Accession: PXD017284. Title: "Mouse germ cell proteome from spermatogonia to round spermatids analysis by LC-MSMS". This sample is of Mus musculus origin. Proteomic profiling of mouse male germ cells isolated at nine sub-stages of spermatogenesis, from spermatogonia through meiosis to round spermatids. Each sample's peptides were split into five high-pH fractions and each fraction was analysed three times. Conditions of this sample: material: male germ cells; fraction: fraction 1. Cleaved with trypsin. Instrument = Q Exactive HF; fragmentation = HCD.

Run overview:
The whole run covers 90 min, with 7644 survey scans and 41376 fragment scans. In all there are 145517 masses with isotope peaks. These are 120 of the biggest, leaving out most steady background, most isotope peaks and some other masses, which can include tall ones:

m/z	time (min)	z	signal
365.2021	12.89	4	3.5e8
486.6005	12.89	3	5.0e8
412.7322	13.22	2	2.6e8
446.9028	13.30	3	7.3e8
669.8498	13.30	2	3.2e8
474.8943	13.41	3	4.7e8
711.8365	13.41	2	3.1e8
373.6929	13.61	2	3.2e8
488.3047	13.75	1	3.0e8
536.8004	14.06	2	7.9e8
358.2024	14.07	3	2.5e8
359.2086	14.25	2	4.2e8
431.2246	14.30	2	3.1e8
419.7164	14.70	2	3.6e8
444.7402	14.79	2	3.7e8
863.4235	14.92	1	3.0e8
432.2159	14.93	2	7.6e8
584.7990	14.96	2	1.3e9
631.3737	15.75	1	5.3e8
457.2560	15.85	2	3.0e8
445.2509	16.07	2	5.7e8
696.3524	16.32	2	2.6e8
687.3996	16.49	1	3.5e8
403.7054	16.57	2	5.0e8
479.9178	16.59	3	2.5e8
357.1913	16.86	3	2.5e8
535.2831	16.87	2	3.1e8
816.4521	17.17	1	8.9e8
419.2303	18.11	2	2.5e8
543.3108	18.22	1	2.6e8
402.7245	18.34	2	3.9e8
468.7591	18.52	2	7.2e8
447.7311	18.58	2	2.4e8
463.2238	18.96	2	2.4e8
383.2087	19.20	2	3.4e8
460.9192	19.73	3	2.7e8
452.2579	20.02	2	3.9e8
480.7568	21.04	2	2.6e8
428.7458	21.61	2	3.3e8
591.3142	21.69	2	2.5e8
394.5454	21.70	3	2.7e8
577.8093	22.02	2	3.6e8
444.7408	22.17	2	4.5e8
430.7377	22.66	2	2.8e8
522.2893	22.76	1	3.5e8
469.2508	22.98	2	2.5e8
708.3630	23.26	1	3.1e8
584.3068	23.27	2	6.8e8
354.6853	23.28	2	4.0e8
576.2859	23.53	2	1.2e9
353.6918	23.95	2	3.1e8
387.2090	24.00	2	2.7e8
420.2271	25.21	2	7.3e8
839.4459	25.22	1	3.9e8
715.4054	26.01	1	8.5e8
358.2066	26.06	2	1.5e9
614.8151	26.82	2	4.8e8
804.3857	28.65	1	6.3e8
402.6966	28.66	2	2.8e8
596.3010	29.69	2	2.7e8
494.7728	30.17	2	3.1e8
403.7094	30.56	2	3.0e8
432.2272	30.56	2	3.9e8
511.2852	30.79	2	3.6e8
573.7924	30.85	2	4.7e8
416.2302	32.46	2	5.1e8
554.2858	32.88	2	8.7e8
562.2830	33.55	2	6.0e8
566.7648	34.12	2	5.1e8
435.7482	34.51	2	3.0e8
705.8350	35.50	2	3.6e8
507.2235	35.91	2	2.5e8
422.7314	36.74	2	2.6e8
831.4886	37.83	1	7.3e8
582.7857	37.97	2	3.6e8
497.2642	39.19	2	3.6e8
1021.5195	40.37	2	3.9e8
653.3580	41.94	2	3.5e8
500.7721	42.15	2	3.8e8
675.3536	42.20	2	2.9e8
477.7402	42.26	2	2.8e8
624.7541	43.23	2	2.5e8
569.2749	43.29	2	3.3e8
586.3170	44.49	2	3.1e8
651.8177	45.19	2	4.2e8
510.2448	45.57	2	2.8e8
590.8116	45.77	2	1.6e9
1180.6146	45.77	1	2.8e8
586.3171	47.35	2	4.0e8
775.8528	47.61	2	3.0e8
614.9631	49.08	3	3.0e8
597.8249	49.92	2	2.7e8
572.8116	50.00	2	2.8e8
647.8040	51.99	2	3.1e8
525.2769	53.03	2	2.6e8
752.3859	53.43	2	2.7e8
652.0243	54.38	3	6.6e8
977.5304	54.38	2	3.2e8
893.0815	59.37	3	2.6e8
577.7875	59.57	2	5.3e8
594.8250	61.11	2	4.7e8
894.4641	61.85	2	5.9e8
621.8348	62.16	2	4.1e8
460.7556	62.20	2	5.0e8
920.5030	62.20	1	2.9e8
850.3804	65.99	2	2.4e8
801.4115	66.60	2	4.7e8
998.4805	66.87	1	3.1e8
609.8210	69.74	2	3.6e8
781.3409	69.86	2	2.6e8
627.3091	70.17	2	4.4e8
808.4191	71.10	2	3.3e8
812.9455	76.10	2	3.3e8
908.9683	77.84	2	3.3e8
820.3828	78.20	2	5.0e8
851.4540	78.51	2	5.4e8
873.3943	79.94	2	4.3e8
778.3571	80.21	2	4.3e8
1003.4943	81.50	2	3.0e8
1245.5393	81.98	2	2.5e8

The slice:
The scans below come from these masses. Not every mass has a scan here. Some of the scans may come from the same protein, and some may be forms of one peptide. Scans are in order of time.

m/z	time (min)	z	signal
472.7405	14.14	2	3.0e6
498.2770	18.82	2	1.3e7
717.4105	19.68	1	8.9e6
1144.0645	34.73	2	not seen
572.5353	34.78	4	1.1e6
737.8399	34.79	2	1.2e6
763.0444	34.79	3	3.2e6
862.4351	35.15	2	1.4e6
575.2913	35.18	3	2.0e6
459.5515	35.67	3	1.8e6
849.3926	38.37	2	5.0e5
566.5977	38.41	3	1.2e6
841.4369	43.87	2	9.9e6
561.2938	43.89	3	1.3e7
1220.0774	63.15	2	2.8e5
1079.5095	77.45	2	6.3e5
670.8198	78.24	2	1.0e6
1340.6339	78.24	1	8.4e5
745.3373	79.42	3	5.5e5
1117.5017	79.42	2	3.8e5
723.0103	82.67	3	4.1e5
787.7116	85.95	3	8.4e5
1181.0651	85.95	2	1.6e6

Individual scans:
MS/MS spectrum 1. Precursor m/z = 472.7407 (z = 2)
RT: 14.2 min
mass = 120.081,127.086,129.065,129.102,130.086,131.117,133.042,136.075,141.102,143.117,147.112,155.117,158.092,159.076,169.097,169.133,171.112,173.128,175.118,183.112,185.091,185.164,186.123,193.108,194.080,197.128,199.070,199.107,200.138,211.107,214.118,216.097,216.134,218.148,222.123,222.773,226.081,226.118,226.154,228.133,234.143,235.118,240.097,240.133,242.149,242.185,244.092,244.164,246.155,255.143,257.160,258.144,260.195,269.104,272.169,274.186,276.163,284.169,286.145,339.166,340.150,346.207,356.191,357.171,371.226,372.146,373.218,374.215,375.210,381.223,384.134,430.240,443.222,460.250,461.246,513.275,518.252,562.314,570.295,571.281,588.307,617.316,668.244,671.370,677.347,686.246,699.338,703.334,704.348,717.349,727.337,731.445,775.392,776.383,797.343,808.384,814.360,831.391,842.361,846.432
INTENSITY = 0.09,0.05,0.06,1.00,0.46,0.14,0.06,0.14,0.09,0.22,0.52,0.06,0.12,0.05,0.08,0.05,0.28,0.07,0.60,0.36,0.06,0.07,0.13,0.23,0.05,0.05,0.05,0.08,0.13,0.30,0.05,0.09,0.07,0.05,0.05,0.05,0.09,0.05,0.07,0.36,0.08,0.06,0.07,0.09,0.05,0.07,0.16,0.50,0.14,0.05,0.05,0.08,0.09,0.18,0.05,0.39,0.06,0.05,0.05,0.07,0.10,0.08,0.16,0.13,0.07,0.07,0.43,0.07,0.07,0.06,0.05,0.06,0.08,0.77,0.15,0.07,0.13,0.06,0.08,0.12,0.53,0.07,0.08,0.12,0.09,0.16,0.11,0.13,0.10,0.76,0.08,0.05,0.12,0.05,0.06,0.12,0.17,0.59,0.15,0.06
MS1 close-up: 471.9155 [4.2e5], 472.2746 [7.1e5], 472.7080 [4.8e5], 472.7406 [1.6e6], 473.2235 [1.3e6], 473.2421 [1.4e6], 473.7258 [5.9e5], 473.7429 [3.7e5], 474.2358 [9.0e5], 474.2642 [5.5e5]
Peak assignments:
175.118	y1
276.163	y2
373.218	y3
460.250	y4
588.307	y5
717.349	y6
831.391	y7
228.133	b2
357.171	b3
158.092	y1-NH3
356.191	y3-NH3
443.222	y4-NH3
570.295	y5-H2O
571.281	y5-NH3
286.145	y5-NH3(2+)
699.338	y6-H2O
814.360	y7-NH3
211.107	b2-NH3
339.166	b3-H2O
340.150	b3-NH3
200.138	a2
Assignment: LNEQSPTR
Confidence in the match: near certain, 99%
Likely interfering peptide: HMDTSNIK, 2+, precursor 473.22. Ions: y1 147.112, y2 260.195, b2 269.104, b3 384.134, y5 562.314, y6 677.347, y7 808.384

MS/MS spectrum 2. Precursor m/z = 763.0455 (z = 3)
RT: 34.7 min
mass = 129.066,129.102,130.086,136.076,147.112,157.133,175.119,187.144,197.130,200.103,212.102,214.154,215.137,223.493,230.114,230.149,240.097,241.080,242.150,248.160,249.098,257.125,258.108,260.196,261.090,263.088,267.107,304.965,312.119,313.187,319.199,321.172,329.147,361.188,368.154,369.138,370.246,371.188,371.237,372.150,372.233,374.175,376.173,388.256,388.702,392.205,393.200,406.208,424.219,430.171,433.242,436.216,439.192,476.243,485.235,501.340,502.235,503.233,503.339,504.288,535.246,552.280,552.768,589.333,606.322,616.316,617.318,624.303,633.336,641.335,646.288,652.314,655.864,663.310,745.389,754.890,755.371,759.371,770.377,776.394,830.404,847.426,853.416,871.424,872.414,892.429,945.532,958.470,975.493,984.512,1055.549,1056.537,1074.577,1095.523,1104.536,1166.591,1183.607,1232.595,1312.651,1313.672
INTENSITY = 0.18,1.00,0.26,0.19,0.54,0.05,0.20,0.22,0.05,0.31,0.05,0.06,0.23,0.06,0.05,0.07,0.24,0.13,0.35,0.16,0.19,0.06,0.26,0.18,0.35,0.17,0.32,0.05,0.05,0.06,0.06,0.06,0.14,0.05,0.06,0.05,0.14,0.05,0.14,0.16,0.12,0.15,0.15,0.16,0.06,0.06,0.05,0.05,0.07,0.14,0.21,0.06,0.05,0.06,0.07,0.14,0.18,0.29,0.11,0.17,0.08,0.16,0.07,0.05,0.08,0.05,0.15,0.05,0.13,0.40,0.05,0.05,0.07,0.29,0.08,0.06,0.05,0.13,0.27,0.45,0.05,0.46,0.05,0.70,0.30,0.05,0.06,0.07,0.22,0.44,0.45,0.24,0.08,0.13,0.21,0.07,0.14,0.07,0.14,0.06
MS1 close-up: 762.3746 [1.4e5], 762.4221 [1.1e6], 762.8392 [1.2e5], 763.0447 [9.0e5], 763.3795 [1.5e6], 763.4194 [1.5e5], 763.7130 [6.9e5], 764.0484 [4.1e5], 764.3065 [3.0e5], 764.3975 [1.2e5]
Peak assignments:
147.112	y1
248.160	y2
319.199	y3
433.242	y4
504.288	y5
641.335	y6
321.172	y6(2+)
770.377	y7
871.424	y8
436.216	y8(2+)
984.512	y9
1055.549	y10
1183.607	y11
1312.651	y12
406.208	b3
535.246	b4
663.310	b5
776.394	b6
388.702	b6(2+)
847.426	b7
424.219	b7(2+)
975.493	b8
1104.536	b9
552.768	b9(2+)
1232.595	b10
652.314	b11(2+)
759.371	b13(2+)
892.429	b15(2+)
129.102	y1-H2O
130.086	y1-NH3
230.149	y2-H2O
624.303	y6-NH3
853.416	y8-H2O
1166.591	y11-NH3
646.288	b5-NH3
830.404	b7-NH3
958.470	b8-NH3
187.144	LT-CO internal
197.130	LT-H2O internal
200.103	AQ internal
214.154	QL-CO internal
215.137	LT internal
230.114	EQ-CO internal
240.097	EQ-H2O internal
242.150	QL internal
249.098	EH-H2O internal
257.125	ANA internal
258.108	EQ internal
267.107	EH internal
313.187	QLA internal
329.147	AQE internal
368.154	TEH internal
372.150	NEQ internal
439.192	TEHA internal
485.235	NEQL internal
136.076	immonium Y
Assignment: KYNEQLAQEQALTEHANATK
Confidence in the match: near certain, 99%

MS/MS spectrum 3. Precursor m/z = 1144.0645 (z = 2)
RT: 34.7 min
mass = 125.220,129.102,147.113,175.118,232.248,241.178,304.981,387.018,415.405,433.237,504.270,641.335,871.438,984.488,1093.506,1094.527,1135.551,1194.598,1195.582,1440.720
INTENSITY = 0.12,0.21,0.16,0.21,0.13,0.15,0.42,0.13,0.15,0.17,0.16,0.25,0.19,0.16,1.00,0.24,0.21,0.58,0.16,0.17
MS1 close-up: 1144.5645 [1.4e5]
Same neutral mass as scan 2, in a different charge state and at about the same time. The peaks in common include that scan's y1, y4, y6 and y8.
Peak assignments:
147.113	y1
433.237	y4
504.270	y5
641.335	y6
871.438	y8
1440.720	y13
129.102	y1-H2O
1135.551	precursor-NH3(2+)
Assignment: KYNEQLAQEQALTEHANATK
Confidence in the match: very likely, 90%

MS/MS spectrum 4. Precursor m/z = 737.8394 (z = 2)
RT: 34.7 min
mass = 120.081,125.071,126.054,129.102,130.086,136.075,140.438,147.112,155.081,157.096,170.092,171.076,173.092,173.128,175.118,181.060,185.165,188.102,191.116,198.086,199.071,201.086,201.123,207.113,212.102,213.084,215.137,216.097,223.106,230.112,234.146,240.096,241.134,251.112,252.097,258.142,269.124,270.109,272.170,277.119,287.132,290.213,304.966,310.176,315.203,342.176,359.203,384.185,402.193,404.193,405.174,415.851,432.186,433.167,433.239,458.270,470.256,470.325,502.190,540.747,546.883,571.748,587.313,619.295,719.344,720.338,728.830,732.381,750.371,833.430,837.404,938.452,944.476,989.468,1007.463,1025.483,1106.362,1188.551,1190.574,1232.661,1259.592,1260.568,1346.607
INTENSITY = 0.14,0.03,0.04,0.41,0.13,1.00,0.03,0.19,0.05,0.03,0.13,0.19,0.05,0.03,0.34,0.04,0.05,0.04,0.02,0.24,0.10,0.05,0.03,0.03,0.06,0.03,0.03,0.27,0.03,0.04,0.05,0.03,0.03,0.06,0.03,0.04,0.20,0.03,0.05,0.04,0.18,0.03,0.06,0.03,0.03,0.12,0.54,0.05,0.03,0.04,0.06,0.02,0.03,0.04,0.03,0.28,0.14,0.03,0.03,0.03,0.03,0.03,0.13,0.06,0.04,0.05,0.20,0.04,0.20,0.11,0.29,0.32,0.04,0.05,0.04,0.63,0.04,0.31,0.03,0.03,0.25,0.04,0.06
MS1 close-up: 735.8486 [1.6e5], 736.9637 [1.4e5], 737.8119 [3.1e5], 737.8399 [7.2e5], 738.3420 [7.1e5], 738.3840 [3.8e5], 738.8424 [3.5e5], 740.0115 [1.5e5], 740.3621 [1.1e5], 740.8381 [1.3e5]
Peak assignments:
175.118	y1
359.203	y3
458.270	y4
587.313	y5
750.371	y6
837.404	y7
938.452	y8
1025.483	y9
1188.551	y10
1259.592	y11
1346.607	y12
216.097	b2
287.132	b3
342.176	y3-NH3
1007.463	y9-H2O
198.086	b2-H2O
199.071	b2-NH3
269.124	b3-H2O
270.109	b3-NH3
432.186	b4-H2O
433.167	b4-NH3
188.102	a2
728.830	precursor-H2O(2+)
136.075	immonium Y
Assignment: QSAYSTSYEVPSR
Confidence in the match: near certain, 99%
Likely interfering peptide: ATQTLQTLGEAQSK, 2+, precursor 738.39. Ions: y1 147.112, b2 173.092, b4 402.193, y4 433.239, y7 732.381, y8 833.430

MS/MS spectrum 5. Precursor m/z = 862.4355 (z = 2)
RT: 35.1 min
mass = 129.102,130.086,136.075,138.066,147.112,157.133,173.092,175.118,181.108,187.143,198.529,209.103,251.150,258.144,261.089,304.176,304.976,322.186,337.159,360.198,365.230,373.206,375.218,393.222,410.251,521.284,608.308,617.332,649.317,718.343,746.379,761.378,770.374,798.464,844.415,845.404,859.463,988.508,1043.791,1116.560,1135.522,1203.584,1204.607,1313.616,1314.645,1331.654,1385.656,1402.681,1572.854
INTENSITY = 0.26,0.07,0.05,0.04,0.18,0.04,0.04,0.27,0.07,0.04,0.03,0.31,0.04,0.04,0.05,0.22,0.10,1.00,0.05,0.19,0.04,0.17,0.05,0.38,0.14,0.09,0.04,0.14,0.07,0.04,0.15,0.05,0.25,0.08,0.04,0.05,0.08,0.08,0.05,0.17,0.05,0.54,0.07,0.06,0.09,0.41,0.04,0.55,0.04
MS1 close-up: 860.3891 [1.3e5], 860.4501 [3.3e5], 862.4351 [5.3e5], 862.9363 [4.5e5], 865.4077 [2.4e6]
Peak assignments:
175.118	y1
360.198	y3
617.332	y6
746.379	y7
859.463	y8
988.508	y9
1116.560	y10
1203.584	y11
1331.654	y12
1402.681	y13
770.374	y14(2+)
322.186	b3
393.222	b4
521.284	b5
608.308	b6
1314.645	y12-NH3
1385.656	y13-NH3
761.378	y14-H2O(2+)
304.176	b3-H2O
375.218	b4-H2O
157.133	a2
365.230	a4
181.108	HA-CO internal
209.103	HA internal
251.150	LH internal
258.144	SAV internal
337.159	HAQ internal
Assignment: ALHAQSQELESAVGQR
Confidence in the match: near certain, 99%

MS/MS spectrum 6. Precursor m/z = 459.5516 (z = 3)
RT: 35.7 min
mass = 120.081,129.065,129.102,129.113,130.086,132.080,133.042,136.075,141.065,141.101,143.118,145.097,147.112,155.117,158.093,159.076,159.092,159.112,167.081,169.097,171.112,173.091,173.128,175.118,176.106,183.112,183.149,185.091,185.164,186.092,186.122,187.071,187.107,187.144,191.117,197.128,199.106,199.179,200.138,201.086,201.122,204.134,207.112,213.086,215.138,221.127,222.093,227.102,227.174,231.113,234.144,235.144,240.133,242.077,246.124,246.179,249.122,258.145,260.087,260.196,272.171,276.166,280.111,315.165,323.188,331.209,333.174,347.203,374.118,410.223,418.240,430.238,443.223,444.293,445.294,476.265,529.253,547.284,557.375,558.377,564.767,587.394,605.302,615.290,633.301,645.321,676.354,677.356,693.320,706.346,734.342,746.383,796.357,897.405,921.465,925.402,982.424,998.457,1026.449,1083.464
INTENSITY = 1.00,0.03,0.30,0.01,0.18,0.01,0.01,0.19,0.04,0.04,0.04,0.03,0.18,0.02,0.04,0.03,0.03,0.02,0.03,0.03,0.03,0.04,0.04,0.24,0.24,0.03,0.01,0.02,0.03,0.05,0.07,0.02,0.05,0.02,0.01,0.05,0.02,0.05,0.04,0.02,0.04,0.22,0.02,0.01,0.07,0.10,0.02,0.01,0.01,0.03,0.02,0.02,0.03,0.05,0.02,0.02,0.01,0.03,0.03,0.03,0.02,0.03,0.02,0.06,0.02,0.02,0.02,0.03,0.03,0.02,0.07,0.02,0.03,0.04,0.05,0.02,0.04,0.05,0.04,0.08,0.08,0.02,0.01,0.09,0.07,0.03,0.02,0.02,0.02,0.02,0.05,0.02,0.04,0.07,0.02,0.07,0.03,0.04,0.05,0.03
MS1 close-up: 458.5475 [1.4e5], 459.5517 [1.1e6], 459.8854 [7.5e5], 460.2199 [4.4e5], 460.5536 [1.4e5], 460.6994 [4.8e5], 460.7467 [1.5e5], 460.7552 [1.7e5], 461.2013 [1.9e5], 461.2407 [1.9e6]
Peak assignments:
147.112	y1
204.134	y2
333.174	y3
529.253	y8(2+)
564.767	y9(2+)
615.290	y10(2+)
249.122	b2
129.102	y1-H2O
130.086	y1-NH3
186.122	y2-H2O
187.107	y2-NH3
315.165	y3-H2O
231.113	b2-H2O
221.127	a2
145.097	TA-CO internal
159.076	EG-CO internal
173.091	TA internal
187.071	EG internal
120.081	immonium F
129.113	immonium R
136.075	immonium Y
Assignment: FTAFREEYEGK
Confidence in the match: near certain, 99%

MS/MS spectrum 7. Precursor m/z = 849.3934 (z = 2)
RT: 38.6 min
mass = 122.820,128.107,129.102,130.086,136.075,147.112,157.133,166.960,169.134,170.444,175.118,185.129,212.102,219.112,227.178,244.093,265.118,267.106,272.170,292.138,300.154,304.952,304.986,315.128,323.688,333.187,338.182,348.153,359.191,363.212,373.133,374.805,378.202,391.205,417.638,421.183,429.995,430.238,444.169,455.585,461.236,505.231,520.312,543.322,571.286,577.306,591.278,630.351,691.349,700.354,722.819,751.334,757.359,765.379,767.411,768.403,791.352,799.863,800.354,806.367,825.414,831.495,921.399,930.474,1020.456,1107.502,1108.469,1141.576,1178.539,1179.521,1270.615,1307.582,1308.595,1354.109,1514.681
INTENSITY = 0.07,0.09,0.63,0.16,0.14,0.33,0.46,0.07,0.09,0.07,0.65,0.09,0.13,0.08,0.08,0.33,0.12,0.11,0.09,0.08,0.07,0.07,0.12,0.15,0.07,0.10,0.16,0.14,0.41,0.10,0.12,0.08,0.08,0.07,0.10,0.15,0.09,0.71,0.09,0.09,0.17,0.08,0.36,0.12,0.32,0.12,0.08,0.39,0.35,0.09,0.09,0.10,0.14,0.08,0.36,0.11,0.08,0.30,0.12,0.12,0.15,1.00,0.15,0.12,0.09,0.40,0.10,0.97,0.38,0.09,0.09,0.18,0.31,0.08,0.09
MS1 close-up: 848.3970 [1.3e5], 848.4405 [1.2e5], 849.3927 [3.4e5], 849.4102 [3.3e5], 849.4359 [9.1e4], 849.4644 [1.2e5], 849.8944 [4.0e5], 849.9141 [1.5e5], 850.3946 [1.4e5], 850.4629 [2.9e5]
Peak assignments:
175.118	y1
333.187	y3
577.306	y5
691.349	y6
806.367	y7
921.399	y8
1020.456	y9
1107.502	y10
1178.539	y11
1307.582	y12
722.819	y13(2+)
751.334	y14(2+)
799.863	y15(2+)
391.205	b4
591.278	b6
791.352	y15-NH3(2+)
169.134	a2
363.212	a4
292.138	PGH internal
421.183	PGHE internal
444.169	VDDN internal
Assignment: VPGHEASVDDNPFGTR
Confidence in the match: near certain, 99%

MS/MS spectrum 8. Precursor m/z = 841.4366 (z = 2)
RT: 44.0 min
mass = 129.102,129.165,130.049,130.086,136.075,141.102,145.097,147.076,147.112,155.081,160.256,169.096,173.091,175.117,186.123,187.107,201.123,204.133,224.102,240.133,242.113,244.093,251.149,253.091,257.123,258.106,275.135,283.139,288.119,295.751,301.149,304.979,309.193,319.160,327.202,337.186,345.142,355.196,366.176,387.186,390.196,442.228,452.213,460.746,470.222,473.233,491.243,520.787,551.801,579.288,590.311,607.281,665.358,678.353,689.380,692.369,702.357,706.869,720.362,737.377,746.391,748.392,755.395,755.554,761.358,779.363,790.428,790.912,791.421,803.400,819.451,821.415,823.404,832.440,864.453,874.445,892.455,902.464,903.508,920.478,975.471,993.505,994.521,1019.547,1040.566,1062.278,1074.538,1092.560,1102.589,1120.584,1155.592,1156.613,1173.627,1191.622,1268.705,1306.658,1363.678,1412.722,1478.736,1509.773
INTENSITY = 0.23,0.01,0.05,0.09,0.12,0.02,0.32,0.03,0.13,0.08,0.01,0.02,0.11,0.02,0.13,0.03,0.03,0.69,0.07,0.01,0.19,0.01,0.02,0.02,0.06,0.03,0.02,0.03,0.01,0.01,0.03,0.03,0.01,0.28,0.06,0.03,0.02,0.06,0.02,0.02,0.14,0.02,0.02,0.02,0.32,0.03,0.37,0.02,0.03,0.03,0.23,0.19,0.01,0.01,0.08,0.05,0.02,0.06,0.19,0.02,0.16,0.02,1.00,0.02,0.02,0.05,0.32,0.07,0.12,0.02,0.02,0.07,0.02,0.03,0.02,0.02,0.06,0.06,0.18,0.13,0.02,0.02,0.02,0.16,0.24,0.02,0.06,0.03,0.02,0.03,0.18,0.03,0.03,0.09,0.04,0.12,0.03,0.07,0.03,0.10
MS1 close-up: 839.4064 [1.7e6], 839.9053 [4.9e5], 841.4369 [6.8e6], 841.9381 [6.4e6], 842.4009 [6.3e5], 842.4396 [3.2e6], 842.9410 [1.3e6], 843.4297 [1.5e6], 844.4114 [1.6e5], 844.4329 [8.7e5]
Peak assignments:
147.112	y1
204.133	y2
319.160	y3
390.196	y4
491.243	y5
590.311	y6
689.380	y7
790.428	y8
903.508	y9
1040.566	y10
520.787	y10(2+)
1155.592	y11
678.353	y13(2+)
1412.722	y14
706.869	y14(2+)
1509.773	y15
755.395	y15(2+)
790.912	y16(2+)
173.091	b2
779.363	b8
892.455	b9
1092.560	b11
1191.622	b12
1478.736	b15
129.102	y1-H2O
130.086	y1-NH3
186.123	y2-H2O
187.107	y2-NH3
301.149	y3-H2O
473.233	y5-H2O
746.391	y15-H2O(2+)
155.081	b2-H2O
761.358	b8-H2O
1173.627	b12-H2O
145.097	a2
864.453	a9
141.102	AP-CO internal
169.096	AP internal
201.123	SL internal
224.102	PGS-H2O internal
242.113	PGS internal
244.093	ADG internal
251.149	HI internal
253.091	DH internal
288.119	TAD internal
355.196	PGSL internal
366.176	LDH internal
387.186	VTAD internal
470.222	PGSLD internal
607.281	PGSLDH internal
Assignment: TAPGSLDHITVVTADGK
Confidence in the match: near certain, 99%

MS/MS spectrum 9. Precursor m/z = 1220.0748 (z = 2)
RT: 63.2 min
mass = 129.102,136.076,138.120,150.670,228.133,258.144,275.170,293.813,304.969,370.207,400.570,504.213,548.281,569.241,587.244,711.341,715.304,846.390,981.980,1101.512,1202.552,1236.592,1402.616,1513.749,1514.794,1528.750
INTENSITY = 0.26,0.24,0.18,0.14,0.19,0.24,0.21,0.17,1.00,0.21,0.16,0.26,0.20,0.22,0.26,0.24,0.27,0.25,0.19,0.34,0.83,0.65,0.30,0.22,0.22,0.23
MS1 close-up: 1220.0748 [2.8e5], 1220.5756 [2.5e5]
Peak assignments:
275.170	y2
548.281	y4
711.341	y5
1236.592	y10
1101.512	b10
1202.552	b11
129.102	y1-H2O
258.144	y2-NH3
136.076	immonium Y
Assignment: KPQESSAIEMTPIEADYSWQK via the M+1 peak
Confidence in the match: very likely, 90%

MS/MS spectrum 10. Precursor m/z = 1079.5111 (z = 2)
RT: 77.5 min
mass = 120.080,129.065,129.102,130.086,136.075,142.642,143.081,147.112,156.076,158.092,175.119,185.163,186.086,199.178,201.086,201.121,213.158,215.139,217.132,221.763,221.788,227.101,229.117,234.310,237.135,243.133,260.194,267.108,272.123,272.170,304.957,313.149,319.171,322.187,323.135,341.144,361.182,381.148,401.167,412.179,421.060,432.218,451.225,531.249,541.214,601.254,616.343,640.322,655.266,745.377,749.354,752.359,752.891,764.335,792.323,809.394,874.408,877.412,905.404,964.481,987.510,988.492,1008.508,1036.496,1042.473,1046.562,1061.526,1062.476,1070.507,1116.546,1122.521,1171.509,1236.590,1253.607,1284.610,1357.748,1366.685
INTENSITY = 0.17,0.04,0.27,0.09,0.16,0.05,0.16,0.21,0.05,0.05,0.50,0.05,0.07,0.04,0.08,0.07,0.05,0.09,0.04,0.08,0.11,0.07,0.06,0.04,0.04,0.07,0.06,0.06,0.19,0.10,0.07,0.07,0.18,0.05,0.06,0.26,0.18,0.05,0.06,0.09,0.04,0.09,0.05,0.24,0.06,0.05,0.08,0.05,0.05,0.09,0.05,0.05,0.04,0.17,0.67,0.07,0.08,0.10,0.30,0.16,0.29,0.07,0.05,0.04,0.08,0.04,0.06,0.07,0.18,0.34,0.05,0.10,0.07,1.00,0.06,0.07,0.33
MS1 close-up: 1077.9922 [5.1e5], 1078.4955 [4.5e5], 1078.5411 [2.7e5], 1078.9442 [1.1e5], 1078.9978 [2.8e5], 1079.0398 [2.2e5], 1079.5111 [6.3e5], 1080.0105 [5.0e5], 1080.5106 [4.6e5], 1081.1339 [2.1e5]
Peak assignments:
175.119	y1
361.182	y3
432.218	y4
616.343	y6
745.377	y7
987.510	y9
1116.546	y10
1253.607	y11
1366.685	y12
809.394	y14(2+)
988.492	y18(2+)
341.144	b4
412.179	b5
655.266	b7
792.323	b8
905.404	b9
1042.473	b10
1171.509	b11
1284.610	b12
158.092	y1-NH3
1236.590	y11-NH3
323.135	b4-H2O
313.149	a4
877.412	a9
1070.507	precursor-H2O(2+)
129.065	AG internal
143.081	AA internal
201.086	AE internal
215.139	EL-CO internal
243.133	EL internal
267.108	HE internal
272.123	AAE internal
381.148	ENH internal
Assignment: [Gln->pyro-Glu]-QASAAENHIHELEEALAGER
Confidence in the match: very likely, 90%

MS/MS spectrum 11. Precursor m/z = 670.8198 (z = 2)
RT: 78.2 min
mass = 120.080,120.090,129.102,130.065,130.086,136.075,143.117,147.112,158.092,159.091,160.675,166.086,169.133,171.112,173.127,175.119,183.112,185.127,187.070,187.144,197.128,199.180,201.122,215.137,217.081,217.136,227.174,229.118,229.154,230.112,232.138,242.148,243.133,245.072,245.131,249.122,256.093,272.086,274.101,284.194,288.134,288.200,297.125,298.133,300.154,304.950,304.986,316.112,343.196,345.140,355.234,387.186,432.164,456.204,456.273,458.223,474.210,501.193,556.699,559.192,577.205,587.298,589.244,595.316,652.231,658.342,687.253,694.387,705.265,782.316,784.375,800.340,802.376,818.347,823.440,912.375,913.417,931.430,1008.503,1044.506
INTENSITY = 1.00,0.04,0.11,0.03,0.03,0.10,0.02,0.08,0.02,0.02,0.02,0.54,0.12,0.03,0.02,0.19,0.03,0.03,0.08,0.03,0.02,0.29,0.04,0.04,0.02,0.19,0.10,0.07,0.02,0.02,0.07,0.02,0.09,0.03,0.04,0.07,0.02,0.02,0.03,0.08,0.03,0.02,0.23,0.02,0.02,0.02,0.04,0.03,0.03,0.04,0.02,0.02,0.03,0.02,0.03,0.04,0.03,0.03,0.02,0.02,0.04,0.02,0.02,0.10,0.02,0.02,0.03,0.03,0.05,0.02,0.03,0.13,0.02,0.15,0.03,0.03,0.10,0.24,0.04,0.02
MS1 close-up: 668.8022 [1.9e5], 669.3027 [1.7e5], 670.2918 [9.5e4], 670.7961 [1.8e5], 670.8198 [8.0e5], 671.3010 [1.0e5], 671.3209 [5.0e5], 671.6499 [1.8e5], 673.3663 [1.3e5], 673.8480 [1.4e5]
Peak assignments:
166.086	y1
297.125	y2
227.174	b2
284.194	b3
355.234	b4
456.273	b5
658.342	b7
802.376	b9
931.430	b10
1044.506	b11
784.375	b9-H2O
913.417	b10-H2O
199.180	a2
143.117	IG-CO internal
171.112	IG internal
187.070	GE internal
215.137	EL-CO internal
217.081	TD internal
217.136	LM-CO internal
230.112	GAT internal
242.148	IGA internal
243.133	EL internal
245.131	LM internal
256.093	SGE-H2O internal
274.101	SGE internal
300.154	GEL internal
343.196	IGAT internal
345.140	GATD internal
387.186	SGEL internal
120.080	immonium F
Assignment: IIGATDSSGELMF
Confidence in the match: near certain, 99%

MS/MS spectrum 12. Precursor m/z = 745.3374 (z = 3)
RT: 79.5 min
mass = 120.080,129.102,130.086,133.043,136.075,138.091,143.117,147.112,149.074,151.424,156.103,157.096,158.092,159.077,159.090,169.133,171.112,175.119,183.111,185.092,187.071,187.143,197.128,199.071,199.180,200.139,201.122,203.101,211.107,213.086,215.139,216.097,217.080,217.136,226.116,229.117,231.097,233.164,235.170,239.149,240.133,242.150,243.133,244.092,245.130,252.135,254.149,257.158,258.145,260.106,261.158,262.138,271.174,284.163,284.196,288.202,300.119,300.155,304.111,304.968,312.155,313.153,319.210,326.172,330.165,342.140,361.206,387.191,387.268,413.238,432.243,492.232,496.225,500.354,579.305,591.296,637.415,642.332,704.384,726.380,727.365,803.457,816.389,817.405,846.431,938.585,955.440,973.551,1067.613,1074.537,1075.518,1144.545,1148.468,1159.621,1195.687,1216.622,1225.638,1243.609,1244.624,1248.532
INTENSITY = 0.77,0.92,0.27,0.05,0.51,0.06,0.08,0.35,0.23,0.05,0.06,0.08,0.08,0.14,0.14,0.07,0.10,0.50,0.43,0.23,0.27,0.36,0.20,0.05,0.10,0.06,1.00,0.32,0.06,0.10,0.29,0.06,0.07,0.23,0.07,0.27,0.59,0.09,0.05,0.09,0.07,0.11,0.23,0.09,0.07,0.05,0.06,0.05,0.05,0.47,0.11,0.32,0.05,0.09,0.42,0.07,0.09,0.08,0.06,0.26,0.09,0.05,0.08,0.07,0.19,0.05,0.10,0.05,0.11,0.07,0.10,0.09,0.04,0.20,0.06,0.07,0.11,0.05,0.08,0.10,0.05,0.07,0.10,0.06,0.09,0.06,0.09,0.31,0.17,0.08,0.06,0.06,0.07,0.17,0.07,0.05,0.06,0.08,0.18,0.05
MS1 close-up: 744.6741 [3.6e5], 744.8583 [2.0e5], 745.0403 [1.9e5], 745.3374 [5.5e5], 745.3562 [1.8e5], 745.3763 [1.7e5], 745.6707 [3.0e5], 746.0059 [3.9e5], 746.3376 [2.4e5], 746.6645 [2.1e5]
Peak assignments:
147.112	y1
262.138	y2
361.206	y3
432.243	y4
579.305	y5
726.380	y6
955.440	y8
816.389	y13(2+)
229.117	b2
129.102	y1-H2O
130.086	y1-NH3
211.107	b2-H2O
1148.468	b9-H2O
201.122	a2
120.080	immonium F
136.075	immonium Y
Assignment: EVMQDYRDEINDFFAVDK
Confidence in the match: near certain, 99%
Likely interfering peptide: TEVWGLVLVSEEK, 2+, precursor 744.90. Ions: b2 231.097, b3 330.165, y5 591.296, y6 704.384, y9 973.551

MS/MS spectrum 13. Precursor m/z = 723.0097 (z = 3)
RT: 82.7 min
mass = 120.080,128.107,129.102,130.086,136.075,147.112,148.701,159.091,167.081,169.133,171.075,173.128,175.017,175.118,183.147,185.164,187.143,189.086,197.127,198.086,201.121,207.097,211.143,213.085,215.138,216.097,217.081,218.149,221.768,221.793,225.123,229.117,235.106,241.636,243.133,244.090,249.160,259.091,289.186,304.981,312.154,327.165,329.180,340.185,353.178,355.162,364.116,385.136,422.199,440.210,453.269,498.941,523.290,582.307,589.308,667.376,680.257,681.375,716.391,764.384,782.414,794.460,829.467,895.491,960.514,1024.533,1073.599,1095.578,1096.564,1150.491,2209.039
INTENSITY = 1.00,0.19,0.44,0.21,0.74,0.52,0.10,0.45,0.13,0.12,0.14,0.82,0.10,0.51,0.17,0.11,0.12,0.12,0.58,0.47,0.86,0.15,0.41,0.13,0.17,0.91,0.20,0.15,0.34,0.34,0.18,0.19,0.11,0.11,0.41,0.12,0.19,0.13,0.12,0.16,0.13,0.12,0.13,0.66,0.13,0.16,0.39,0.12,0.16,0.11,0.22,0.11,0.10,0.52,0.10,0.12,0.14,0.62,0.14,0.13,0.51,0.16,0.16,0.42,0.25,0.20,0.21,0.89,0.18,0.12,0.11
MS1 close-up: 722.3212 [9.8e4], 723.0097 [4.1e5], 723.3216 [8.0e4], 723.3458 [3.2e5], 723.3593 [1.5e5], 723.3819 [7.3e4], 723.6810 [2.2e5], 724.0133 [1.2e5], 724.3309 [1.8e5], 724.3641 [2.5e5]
Peak assignments:
147.112	y1
218.149	y2
289.186	y3
667.376	y6
782.414	y7
895.491	y8
1024.533	y9
1095.578	y10
225.123	b2
312.154	b3
440.210	b4
129.102	y1-H2O
130.086	y1-NH3
201.121	y2-NH3
589.308	y11-NH3(2+)
422.199	b4-H2O
197.127	a2
329.180	ISQ internal
Assignment: [Gln->pyro-Glu]-QISQMADDTVAELDQHLAAK
Confidence in the match: near certain, 99%

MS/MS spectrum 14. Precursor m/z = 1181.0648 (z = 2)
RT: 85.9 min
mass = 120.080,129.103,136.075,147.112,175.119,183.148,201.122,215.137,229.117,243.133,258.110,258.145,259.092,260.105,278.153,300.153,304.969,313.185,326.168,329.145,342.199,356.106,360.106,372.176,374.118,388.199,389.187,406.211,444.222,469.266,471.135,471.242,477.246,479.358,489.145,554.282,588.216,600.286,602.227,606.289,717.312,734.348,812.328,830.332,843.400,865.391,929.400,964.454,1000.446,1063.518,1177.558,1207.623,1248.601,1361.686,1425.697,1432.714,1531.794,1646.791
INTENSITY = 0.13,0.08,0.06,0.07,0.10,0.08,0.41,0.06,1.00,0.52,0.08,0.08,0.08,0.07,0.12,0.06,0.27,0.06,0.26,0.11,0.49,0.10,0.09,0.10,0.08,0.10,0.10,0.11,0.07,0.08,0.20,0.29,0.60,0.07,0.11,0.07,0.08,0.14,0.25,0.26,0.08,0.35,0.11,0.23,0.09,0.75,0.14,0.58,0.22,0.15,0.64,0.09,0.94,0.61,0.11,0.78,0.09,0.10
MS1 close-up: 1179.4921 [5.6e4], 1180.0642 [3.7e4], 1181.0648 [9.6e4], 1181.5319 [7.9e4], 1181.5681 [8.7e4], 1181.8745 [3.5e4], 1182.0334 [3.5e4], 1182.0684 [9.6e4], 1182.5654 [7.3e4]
Peak assignments:
147.112	y1
278.153	y2
406.211	y3
477.246	y4
606.289	y5
734.348	y6
865.391	y7
964.454	y8
1063.518	y9
1177.558	y10
1248.601	y11
1361.686	y12
1432.714	y13
1531.794	y14
1646.791	y15
229.117	b2
342.199	b3
471.242	b4
600.286	b5
830.332	b7
929.400	b8
1000.446	b9
129.103	y1-H2O
388.199	y3-H2O
389.187	y3-NH3
717.312	y6-NH3
812.328	b7-H2O
201.122	a2
215.137	LE-CO internal
243.133	LE internal
259.092	EE internal
260.105	MQ internal
313.185	NVV internal
329.145	QEA internal
356.106	EED-H2O internal
372.176	LEE internal
374.118	EED internal
444.222	NVVM internal
489.145	EEDD internal
Assignment: DLLEEDDVALANVVMQEAQMK
Confidence in the match: near certain, 99%

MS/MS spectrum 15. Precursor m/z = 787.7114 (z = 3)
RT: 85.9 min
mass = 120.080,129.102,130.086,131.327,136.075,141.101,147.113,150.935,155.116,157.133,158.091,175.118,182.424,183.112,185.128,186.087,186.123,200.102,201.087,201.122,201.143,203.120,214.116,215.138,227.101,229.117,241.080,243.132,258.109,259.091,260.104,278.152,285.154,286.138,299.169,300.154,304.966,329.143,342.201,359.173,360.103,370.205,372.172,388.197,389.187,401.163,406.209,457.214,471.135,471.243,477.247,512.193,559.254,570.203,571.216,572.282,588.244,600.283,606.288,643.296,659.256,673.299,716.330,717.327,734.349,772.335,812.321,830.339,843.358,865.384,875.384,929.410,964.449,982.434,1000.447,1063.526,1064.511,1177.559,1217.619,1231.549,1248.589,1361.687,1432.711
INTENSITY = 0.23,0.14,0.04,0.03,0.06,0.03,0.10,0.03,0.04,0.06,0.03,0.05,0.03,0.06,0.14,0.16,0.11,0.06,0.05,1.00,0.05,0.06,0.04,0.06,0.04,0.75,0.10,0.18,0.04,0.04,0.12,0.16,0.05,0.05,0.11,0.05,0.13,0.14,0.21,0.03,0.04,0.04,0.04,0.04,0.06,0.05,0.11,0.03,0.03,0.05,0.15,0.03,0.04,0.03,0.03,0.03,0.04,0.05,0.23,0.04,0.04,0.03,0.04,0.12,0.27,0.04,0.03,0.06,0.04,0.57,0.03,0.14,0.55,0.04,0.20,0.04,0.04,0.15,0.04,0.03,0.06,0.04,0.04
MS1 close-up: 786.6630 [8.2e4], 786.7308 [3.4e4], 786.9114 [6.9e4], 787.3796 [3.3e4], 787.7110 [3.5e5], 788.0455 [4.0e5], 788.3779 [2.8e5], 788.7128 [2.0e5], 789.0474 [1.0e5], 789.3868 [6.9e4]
The same neutral mass as scan 14, at another charge and at about the same time. The peaks in common include scan 14's y6, y7, y8, y9, y10, y11, y12 and y13.
Peak assignments:
147.113	y1
278.152	y2
406.209	y3
477.247	y4
606.288	y5
734.349	y6
865.384	y7
964.449	y8
1063.526	y9
1177.559	y10
1248.589	y11
1361.687	y12
1432.711	y13
229.117	b2
342.201	b3
471.243	b4
600.283	b5
830.339	b7
929.410	b8
1000.447	b9
129.102	y1-H2O
130.086	y1-NH3
388.197	y3-H2O
389.187	y3-NH3
716.330	y6-H2O
717.327	y6-NH3
812.321	b7-H2O
982.434	b9-H2O
201.122	a2
157.133	AL-CO internal
158.091	AN-CO internal
185.128	AL internal
186.087	AN internal
186.123	NV-CO internal
200.102	AQ internal
201.087	EA internal
214.116	NV internal
215.138	LE-CO internal
241.080	EE-H2O internal
243.132	LE internal
258.109	QE internal
259.091	EE internal
260.104	MQ internal
285.154	ANV internal
286.138	DVA internal
299.169	LAN internal
329.143	QEA internal
359.173	VMQ internal
360.103	EDD internal
370.205	ALAN internal
372.172	LEE internal
401.163	DDVA internal
Assignment: DLLEEDDVALANVVMQEAQMK
Confidence in the match: near certain, 99%

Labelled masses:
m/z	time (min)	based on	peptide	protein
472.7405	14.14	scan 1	LNEQSPTR	Sec22b
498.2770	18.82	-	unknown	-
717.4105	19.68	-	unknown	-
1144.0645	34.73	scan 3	KYNEQLAQEQALTEHANATK	Ncapd3
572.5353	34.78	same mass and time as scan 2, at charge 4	KYNEQLAQEQALTEHANATK	Ncapd3
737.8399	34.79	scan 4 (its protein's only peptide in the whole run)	QSAYSTSYEVPSR	Chml (rests on one peptide)
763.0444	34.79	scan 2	KYNEQLAQEQALTEHANATK	Ncapd3
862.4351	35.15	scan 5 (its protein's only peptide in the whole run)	ALHAQSQELESAVGQR	Haus5 (rests on one peptide)
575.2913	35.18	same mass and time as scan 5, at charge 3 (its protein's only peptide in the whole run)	ALHAQSQELESAVGQR	Haus5 (rests on one peptide)
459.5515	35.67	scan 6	FTAFREEYEGK	Cstf3
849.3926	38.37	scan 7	VPGHEASVDDNPFGTR	Ppfibp1
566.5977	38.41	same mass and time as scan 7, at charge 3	VPGHEASVDDNPFGTR	Ppfibp1
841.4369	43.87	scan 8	TAPGSLDHITVVTADGK	Mrrf
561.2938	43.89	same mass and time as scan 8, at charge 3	TAPGSLDHITVVTADGK	Mrrf
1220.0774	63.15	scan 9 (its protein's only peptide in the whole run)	KPQESSAIEMTPIEADYSWQK via the M+1 peak	Dennd4c (rests on one peptide)
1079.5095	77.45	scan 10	[Gln->pyro-Glu]-QASAAENHIHELEEALAGER	Lmnb2
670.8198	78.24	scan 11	IIGATDSSGELMF	Cbx3 (or a close relative)
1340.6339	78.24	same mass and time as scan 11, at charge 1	IIGATDSSGELMF	Cbx3 (or a close relative)
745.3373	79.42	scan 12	EVMQDYRDEINDFFAVDK	Ncapd3
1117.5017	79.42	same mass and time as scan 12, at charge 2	EVMQDYRDEINDFFAVDK	Ncapd3
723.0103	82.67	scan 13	[Gln->pyro-Glu]-QISQMADDTVAELDQHLAAK	Mrrf
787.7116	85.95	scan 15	DLLEEDDVALANVVMQEAQMK	Ncapd3
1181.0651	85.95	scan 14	DLLEEDDVALANVVMQEAQMK	Ncapd3

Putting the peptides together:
- Scans 2, 3, 12, 14 and 15: 3 peptides of Condensin-2 complex subunit D3 (Ncapd3, Q6ZQK0). These scans cover residues 1161-1181, 1223-1240 and 1252-1271 of its 1506 residues.
- Scans 8 and 13: 2 peptides of Ribosome-recycling factor, mitochondrial (Mrrf, Q9D6S7). These scans cover residues 111-127 and 237-256 of its 262 residues.